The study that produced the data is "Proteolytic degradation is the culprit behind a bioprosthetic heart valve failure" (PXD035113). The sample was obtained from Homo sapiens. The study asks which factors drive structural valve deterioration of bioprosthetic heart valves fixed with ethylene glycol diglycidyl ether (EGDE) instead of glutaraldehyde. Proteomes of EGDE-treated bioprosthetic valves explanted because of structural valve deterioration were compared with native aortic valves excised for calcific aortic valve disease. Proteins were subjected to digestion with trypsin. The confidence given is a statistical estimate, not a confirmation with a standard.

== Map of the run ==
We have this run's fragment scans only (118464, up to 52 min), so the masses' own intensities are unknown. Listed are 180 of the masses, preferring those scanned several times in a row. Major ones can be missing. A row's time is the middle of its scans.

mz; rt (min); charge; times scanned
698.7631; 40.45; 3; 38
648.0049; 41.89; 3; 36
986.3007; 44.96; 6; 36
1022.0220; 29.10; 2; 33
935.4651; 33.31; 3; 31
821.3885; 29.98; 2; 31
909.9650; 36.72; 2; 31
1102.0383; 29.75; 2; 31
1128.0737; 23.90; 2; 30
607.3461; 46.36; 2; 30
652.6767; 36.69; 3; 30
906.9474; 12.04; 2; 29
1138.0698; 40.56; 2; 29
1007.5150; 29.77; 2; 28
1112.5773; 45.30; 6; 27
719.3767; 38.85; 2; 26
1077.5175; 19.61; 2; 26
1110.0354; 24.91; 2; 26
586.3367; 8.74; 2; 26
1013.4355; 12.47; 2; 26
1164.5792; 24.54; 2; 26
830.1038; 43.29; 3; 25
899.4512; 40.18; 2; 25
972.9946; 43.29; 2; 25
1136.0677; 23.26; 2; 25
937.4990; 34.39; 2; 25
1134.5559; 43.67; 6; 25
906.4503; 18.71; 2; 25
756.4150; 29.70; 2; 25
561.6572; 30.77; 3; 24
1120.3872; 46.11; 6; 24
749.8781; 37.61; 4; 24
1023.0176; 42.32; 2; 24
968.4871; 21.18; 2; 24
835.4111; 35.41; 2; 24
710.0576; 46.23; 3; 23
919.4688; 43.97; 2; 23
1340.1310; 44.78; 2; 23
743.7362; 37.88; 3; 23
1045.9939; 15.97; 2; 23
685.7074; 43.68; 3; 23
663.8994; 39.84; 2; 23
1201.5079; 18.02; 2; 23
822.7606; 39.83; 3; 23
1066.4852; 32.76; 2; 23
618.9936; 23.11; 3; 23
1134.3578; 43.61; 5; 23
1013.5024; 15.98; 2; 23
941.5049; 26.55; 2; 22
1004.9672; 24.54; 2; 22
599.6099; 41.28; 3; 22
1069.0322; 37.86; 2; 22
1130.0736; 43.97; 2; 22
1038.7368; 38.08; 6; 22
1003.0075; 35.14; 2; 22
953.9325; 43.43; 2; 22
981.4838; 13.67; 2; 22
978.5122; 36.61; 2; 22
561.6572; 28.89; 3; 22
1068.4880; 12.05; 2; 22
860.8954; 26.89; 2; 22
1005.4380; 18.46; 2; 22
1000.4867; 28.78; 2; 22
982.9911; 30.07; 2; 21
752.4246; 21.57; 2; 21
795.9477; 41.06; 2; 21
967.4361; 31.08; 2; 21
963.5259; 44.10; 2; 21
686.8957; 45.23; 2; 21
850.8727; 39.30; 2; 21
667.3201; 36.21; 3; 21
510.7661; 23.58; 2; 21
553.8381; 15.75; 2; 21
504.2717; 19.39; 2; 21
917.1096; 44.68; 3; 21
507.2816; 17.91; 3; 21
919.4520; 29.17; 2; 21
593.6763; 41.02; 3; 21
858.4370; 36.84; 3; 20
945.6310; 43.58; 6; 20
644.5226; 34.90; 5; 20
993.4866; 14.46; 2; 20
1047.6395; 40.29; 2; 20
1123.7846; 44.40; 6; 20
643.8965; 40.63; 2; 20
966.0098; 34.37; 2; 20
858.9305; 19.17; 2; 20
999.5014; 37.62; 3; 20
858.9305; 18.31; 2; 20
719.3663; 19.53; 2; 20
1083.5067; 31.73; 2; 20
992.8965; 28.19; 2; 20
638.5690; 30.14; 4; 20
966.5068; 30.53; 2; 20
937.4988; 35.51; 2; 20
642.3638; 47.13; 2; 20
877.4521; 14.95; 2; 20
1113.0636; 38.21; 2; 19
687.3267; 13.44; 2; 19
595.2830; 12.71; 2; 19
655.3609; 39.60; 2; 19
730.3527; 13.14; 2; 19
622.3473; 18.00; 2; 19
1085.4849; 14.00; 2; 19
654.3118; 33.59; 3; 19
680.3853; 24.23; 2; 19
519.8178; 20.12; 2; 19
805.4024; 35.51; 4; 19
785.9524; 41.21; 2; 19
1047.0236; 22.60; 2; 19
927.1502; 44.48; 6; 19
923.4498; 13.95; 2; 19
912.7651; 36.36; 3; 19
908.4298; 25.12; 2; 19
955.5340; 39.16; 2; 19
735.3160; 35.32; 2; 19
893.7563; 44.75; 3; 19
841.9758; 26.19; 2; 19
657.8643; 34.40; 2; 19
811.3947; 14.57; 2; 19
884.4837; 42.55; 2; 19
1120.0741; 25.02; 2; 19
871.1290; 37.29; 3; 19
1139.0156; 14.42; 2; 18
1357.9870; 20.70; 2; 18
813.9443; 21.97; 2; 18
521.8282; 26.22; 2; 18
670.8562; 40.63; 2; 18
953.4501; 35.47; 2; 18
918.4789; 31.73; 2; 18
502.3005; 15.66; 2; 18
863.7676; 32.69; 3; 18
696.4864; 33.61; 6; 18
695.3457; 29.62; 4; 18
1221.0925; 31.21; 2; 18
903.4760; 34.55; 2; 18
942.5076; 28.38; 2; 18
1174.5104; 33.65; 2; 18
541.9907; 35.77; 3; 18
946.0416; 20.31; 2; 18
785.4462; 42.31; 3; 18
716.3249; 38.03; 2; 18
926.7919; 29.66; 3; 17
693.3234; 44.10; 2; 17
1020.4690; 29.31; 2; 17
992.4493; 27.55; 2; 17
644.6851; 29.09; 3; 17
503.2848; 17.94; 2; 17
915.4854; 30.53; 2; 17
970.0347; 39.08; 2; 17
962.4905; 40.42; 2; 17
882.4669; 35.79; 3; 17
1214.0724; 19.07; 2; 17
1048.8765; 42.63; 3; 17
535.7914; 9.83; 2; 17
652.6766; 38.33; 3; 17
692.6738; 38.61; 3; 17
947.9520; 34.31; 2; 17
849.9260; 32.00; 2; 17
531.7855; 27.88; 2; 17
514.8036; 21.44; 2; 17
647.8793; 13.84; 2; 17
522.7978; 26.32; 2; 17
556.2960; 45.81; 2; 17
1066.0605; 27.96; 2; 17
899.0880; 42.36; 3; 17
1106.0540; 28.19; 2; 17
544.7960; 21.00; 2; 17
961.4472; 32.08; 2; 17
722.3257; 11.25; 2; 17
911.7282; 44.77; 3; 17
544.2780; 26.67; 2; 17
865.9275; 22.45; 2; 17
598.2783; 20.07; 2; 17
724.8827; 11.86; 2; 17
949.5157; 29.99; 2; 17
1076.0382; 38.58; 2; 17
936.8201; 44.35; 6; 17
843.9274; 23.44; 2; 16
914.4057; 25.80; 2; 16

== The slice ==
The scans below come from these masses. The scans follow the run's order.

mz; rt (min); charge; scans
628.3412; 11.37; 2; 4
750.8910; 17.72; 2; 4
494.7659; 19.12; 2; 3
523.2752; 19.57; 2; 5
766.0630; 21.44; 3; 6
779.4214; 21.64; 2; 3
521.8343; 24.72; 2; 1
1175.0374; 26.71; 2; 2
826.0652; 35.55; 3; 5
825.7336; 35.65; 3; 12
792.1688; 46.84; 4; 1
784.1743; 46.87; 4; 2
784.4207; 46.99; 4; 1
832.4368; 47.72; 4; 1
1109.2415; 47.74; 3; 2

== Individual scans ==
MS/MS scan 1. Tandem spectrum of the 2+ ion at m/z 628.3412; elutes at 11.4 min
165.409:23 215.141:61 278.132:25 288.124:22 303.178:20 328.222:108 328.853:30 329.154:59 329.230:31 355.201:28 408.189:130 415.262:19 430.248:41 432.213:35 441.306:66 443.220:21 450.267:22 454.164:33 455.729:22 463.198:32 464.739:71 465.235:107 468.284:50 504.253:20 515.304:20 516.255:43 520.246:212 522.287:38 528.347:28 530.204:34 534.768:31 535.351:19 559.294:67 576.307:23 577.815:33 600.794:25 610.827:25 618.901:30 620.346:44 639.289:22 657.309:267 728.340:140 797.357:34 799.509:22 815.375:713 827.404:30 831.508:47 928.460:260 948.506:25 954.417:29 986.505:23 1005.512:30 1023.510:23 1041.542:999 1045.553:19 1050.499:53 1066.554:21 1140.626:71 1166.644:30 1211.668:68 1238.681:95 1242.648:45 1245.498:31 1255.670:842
Suggested sequence: TILISAHGNSSR, probability 0.99
Interpreted peaks:
mz,ion
215.141,b2
328.222,b3
329.154,y6 2+
408.189,y8 2+
441.306,b4
455.729,y9-H2O 2+
464.739,y9 2+
520.246,y5
528.347,b5
577.815,y11 2+
639.289,y6-H2O
657.309,y6
728.340,y7
797.357,y8-H2O
815.375,y8
928.460,y9
1041.542,y10
1255.670,precursor

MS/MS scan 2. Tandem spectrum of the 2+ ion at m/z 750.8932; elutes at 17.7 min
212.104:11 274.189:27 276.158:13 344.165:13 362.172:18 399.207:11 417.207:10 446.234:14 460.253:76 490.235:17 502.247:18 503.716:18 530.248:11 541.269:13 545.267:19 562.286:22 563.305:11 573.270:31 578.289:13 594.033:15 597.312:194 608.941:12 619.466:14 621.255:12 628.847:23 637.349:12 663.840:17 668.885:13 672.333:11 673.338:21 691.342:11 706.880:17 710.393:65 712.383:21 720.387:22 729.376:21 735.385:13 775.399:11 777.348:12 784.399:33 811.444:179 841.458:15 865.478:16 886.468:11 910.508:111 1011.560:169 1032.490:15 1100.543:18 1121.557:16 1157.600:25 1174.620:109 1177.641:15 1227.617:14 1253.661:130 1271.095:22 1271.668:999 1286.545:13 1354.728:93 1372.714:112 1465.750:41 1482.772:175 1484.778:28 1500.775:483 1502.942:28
Suggested sequence: AGTPYTVTLHGEVR, probability 0.99
Interpreted peaks:
mz,ion
212.104,b3-H2O
274.189,y2
362.172,int(TPY)
460.253,y4
490.235,b5
562.286,int(PYTVT)
573.270,b6-H2O
597.312,y5
663.840,b13 2+
672.333,b7-H2O
710.393,y6
811.444,y7
886.468,b9-H2O
910.508,y8
1011.560,y9
1157.600,y10-NH3
1174.620,y10
1227.617,b12
1253.661,y11-H2O
1271.668,y11
1354.728,y12-H2O
1372.714,y12
1500.775,precursor

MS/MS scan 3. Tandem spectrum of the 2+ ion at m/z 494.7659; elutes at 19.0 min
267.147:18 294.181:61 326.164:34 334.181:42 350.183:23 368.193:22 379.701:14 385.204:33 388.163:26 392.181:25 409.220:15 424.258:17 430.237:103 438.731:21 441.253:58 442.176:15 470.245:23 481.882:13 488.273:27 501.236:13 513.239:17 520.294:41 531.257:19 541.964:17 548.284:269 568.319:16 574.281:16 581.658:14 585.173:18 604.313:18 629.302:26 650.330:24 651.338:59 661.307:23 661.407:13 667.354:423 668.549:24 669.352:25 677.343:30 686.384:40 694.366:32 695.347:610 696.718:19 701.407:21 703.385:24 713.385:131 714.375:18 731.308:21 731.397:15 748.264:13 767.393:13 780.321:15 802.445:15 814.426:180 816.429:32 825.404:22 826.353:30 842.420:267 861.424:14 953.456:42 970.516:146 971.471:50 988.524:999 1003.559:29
Suggested sequence: ERVYFFK, probability 0.99
Interpreted peaks:
mz,ion
294.181,y2
368.193,b3-NH3
430.237,y6 2+
441.253,y3
531.257,b4-NH3
548.284,b4
604.313,y4
667.354,a5
677.343,b5-H2O
695.347,b5
703.385,y5
814.426,a6
825.404,b6-NH3
842.420,b6
988.524,precursor

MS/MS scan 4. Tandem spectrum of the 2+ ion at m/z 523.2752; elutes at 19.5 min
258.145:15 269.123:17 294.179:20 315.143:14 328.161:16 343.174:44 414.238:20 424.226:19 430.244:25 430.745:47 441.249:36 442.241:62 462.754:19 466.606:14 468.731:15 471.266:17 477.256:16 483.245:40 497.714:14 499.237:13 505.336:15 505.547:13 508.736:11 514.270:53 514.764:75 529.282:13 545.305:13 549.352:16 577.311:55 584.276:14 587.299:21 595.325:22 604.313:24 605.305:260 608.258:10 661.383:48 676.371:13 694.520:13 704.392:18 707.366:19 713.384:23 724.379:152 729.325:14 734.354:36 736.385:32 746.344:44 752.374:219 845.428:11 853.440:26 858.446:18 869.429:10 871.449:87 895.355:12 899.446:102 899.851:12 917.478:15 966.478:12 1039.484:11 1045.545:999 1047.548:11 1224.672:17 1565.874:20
Against scan 3, the neutral mass is about 57.02 Da heavier. Shared peaks include scan 3's y2, y3, y4 and y6 2+. Shifted by that mass: scan 3's b4 to 605.305, b5 to 752.374, b6 to 899.446.
Suggested sequence: (+57.02)-ERVYFFK, probability 0.50 or E(+57.02)RVYFFK, probability 0.35
Same sequence; the site is what is uncertain.
Interpreted peaks (top candidate):
mz,ion
294.179,y2
343.174,b2
424.226,b3-H2O
430.244,y6 2+
441.249,y3
442.241,b3
514.270,precursor-H2O 2+
514.764,precursor-NH3 2+
577.311,a4
587.299,b4-H2O
604.313,y4
605.305,b4
724.379,a5
734.354,b5-H2O
752.374,b5
871.449,a6
899.446,b6
1045.545,precursor

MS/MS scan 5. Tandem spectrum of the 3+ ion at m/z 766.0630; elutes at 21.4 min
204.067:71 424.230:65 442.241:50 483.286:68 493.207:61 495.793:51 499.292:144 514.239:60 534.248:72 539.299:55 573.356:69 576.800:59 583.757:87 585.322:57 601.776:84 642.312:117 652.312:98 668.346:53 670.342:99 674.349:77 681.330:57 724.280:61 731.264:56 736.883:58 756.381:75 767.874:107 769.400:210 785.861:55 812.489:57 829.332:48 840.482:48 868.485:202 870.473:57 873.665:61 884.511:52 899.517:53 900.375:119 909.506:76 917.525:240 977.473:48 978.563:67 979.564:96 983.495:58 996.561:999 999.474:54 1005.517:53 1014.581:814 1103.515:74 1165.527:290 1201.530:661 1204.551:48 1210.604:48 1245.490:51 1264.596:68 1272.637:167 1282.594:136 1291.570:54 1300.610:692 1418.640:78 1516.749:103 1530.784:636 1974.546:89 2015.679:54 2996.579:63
Suggested sequence: unidentified

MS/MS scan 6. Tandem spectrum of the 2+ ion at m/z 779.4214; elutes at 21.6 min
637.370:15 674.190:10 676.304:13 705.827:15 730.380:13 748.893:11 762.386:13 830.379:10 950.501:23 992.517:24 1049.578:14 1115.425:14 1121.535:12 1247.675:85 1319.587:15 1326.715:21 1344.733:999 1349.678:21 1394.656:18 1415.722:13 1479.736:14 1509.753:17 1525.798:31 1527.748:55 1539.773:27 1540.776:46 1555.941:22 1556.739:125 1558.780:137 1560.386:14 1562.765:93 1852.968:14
Suggested sequence: VNPPTVQNAYIVSR, probability 0.80
Interpreted peaks:
mz,ion
637.370,y5
950.501,y8
1049.578,y9
1247.675,y11
1326.715,y12-H2O
1344.733,y12

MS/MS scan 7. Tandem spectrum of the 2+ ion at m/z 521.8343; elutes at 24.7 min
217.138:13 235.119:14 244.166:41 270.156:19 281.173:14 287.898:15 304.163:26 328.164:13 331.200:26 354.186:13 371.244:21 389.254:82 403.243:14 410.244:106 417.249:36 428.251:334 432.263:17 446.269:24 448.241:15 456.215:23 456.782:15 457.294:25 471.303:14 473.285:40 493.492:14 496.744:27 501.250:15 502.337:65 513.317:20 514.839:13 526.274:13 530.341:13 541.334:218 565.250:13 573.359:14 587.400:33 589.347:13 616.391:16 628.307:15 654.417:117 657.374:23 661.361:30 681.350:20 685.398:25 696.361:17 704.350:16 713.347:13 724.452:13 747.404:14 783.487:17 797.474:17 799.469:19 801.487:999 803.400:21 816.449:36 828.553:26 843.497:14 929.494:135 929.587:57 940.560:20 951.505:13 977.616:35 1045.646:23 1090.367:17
Suggested sequence: LKFIIPSPK, probability 0.99
Interpreted peaks:
mz,ion
244.166,y2
331.200,y3
371.244,b3-H2O
389.254,b3
410.244,y4-H2O
428.251,y4
456.782,y8-NH3 2+
502.337,b4
513.317,precursor-NH3 2+
541.334,y5
654.417,y6
783.487,y7-H2O
801.487,y7
929.587,y8

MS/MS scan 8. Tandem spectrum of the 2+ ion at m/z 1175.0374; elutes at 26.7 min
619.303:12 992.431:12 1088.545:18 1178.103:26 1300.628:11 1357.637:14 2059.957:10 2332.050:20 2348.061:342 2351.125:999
Suggested sequence: AFAGTGTEEGAGPDPQMLSEEVR, probability 0.60
Interpreted peaks:
mz,ion
619.303,y5
992.431,b11
1088.545,y9
1300.628,y11
1357.637,y12
2059.957,y20

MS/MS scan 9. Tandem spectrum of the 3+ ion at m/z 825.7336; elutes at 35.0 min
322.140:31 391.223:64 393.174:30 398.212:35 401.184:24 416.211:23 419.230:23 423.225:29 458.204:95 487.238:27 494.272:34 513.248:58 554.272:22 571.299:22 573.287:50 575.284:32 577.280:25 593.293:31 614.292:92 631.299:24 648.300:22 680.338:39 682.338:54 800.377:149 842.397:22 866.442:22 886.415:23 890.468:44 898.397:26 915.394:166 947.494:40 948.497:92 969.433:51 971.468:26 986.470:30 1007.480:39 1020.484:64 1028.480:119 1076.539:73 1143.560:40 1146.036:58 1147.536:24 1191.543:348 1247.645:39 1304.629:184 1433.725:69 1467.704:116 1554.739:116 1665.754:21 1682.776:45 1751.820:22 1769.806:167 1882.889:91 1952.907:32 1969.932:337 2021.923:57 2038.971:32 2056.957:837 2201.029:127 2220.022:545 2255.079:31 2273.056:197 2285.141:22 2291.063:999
Suggested sequence: AIAYSSLSQSYLYIDWTDNHK, probability 0.99
Interpreted peaks:
mz,ion
322.140,int(AYS)
398.212,y3
416.211,int(SLSQ)
419.230,b4
458.204,y7 2+
513.248,y4
575.284,b6-H2O
593.293,b6
614.292,y5
800.377,y6
915.394,y7
1020.484,y17-NH3 2+
1028.480,y8
1146.036,y19 2+
1191.543,y9
1304.629,y10
1467.704,y11
1554.739,y12
1665.754,y13-NH3
1682.776,y13
1751.820,y14-H2O
1769.806,y14
1882.889,y15
1952.907,y16-NH3
1969.932,y16
2038.971,y17-H2O
2056.957,y17
2220.022,y18
2273.056,y19-H2O
2291.063,y19

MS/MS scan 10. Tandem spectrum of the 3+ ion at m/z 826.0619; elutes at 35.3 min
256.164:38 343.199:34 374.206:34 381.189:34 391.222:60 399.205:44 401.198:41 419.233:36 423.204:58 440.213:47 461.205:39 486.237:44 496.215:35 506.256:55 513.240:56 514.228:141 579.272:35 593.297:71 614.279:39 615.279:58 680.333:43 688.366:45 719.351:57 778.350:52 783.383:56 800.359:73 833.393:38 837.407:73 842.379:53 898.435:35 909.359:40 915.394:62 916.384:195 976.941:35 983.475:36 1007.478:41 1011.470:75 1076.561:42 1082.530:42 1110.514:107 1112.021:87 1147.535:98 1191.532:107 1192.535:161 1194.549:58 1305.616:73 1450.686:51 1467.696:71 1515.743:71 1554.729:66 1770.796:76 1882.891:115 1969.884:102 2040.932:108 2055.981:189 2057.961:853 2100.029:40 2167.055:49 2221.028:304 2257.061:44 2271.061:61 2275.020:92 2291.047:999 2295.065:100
Relative to scan 9, this peptide measures about 0.98 Da heavier. The peaks in common include that scan's b4 and b6. Moved by the same mass: that scan's y3 to 399.205, y4 to 514.228, y5 to 615.279, y7 to 916.384, y9 to 1192.535.
Suggested sequence: AIAYSSLSQSYLYIDWTDN(+0.98)HK, probability 0.60 or AIAYSSLSQ(+0.98)SYLYIDWTDNHK, probability 0.15 or AIAYSSLSQSYLYIDWTDNHK picked at isotope +1, probability 0.10
Interpreted peaks (top candidate):
mz,ion
256.164,b3
381.189,y3-H2O
399.205,y3
419.233,b4
496.215,y4-H2O
506.256,b5
514.228,y4
593.297,b6
615.279,y5
688.366,b7-H2O
778.350,y12 2+
833.393,y13-H2O 2+
842.379,y13 2+
916.384,y7
976.941,y16-H2O 2+
1011.470,y8-H2O
1192.535,y9
1194.549,y20-NH3 2+
1305.616,y10
1450.686,y11-H2O
1770.796,y14
2040.932,y17-NH3
2057.961,y17
2221.028,y18
2275.020,y19-NH3

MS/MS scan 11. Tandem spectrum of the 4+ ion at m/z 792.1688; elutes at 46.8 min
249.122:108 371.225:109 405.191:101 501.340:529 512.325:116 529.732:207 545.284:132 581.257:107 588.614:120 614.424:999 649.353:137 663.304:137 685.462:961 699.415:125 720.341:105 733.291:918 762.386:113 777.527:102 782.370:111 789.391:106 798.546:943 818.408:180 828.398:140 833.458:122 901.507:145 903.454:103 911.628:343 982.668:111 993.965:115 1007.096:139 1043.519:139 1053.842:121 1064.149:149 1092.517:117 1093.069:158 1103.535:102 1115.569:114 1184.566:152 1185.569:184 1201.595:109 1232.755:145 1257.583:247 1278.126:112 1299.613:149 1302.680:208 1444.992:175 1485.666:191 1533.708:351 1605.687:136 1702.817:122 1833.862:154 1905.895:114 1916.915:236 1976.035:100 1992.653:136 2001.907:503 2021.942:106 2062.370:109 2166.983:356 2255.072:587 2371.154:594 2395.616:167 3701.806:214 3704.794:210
Suggested sequence: NRW(+31.99)EDPGKQLYNVEATSYALLALLQLK, probability 0.35
Interpreted peaks:
mz,ion
371.225,y3-NH3
501.340,y4
614.424,y5
685.462,y6
733.291,b5
798.546,y7
911.628,y8
982.668,y9
1184.566,b20 2+
1232.755,y11
1533.708,b12
2166.983,b18-NH3

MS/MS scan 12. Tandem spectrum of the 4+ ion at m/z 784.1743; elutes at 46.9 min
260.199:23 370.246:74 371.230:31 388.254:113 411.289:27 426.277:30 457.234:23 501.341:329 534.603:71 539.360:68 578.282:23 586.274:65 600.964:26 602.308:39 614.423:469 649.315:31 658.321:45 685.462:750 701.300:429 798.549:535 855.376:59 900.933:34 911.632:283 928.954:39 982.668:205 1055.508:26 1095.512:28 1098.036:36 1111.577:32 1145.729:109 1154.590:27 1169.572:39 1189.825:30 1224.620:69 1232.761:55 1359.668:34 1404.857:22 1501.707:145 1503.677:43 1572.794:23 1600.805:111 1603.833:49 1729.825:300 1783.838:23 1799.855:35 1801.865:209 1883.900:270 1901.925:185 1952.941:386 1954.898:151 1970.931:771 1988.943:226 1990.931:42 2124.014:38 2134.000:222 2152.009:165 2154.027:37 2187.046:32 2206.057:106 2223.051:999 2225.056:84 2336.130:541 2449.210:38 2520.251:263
Suggested sequence: NRWEDPGKQLYNVEATSYALLALLQLK, probability 0.98
Interpreted peaks:
mz,ion
260.199,y2
370.246,y3-H2O
371.230,y3-NH3
388.254,y3
457.234,b3
501.341,y4
586.274,b4
600.964,b15 3+
614.423,y5
685.462,y6
701.300,b5
798.549,y7
855.376,b7
900.933,b15 2+
911.632,y8
982.668,y9
1145.729,y10
1224.620,b10
1232.761,y11
1404.857,y13
1501.707,b12
1572.794,a13
1600.805,b13
1729.825,b14
1783.838,b15-NH3
1883.900,b16-H2O
1901.925,b16
1970.931,b17-H2O
1988.943,b17
2124.014,a18
2134.000,b18-H2O
2152.009,b18
2206.057,b19-NH3
2223.051,b19
2336.130,b20
2449.210,b21
2520.251,b22

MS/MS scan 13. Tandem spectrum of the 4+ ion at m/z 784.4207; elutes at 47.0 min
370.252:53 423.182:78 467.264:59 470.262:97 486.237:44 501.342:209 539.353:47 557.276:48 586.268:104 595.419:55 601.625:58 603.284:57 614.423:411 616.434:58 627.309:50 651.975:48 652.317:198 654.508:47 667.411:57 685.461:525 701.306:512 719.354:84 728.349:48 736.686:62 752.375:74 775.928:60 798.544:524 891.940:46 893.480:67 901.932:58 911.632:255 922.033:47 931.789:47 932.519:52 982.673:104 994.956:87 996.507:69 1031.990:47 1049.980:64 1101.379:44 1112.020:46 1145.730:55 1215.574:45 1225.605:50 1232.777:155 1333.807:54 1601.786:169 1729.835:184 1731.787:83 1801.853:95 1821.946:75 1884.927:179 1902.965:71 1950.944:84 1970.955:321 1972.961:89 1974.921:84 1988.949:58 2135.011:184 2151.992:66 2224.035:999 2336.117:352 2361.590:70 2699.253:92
Suggested sequence: NRWEDPGKQLYN(+0.98)VEATSYALLALLQLK, probability 0.40 or NRWEDPGKQLYNVEATSYALLALLQLK picked at isotope +1, probability 0.30 or NRWEDPGKQ(+0.98)LYNVEATSYALLALLQLK, probability 0.10
Interpreted peaks (top candidate):
mz,ion
501.342,y4
586.268,b4
614.423,y5
667.411,y12 2+
685.461,y6
701.306,b5
798.544,y7
893.480,y24 3+
911.632,y8
982.673,y9
1145.730,y10
1225.605,b21 2+
1232.777,y11
1333.807,y12
1601.786,b13
1801.853,b15
2135.011,b18-H2O
2224.035,b19

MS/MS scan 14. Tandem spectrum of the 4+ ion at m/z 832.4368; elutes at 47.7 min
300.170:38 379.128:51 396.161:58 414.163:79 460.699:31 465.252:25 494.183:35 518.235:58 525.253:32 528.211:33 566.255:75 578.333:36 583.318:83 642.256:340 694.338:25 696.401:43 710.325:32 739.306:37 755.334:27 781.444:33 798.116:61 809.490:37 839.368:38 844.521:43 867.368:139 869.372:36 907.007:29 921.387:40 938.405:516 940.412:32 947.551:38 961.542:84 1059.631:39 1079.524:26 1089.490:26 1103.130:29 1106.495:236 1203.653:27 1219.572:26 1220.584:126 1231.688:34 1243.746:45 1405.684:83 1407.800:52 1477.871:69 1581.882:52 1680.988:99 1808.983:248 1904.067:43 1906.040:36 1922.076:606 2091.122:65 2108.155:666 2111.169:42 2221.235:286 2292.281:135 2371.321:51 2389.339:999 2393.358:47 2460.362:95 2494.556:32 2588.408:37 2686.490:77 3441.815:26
Suggested sequence: NPSDPMPQAPALWIETTAYALLHLLLHEGK, probability 0.98
Interpreted peaks:
mz,ion
300.170,int(LW)
414.163,b4
494.183,b5-NH3
525.253,int(PMPQA)
528.211,int(PSDPM)
578.333,int(PQAPAL)
583.318,y5
642.256,b6
696.401,y6
739.306,b7
781.444,y14-NH3 2+
809.490,y7
839.368,a8
867.368,b8
921.387,b9-NH3
938.405,b9
961.542,y17 2+
1059.631,y9
1106.495,b11
1219.572,b12
1243.746,y11
1477.871,y13
1808.983,y16
1904.067,y17-H2O
1922.076,y17
2091.122,y18-NH3
2108.155,y18
2221.235,y19
2292.281,y20
2371.321,y21-H2O
2389.339,y21
2460.362,y22
2588.408,y23

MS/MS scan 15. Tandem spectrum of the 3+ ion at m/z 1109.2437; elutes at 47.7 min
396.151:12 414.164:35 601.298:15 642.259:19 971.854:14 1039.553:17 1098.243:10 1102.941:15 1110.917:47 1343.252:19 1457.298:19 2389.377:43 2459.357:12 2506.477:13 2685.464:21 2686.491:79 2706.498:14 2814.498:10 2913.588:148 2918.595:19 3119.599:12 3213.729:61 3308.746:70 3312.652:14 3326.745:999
Suggested sequence: unknown

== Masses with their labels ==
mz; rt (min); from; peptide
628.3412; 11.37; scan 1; TILISAHGNSSR
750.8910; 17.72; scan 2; AGTPYTVTLHGEVR
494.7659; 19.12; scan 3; ERVYFFK
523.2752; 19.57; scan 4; (+57.02)-ERVYFFK (site uncertain)
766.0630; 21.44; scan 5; no label
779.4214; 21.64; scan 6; VNPPTVQNAYIVSR (uncertain)
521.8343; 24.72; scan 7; LKFIIPSPK
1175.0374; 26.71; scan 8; AFAGTGTEEGAGPDPQMLSEEVR (uncertain)
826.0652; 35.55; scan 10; AIAYSSLSQSYLYIDWTDN(+0.98)HK (modification uncertain)
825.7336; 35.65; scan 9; AIAYSSLSQSYLYIDWTDNHK
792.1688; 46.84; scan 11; NRW(+31.99)EDPGKQLYNVEATSYALLALLQLK (only a guess)
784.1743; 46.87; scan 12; NRWEDPGKQLYNVEATSYALLALLQLK
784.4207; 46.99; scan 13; NRWEDPGKQLYN(+0.98)VEATSYALLALLQLK (only a guess)
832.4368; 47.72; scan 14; NPSDPMPQAPALWIETTAYALLHLLLHEGK
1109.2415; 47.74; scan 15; no label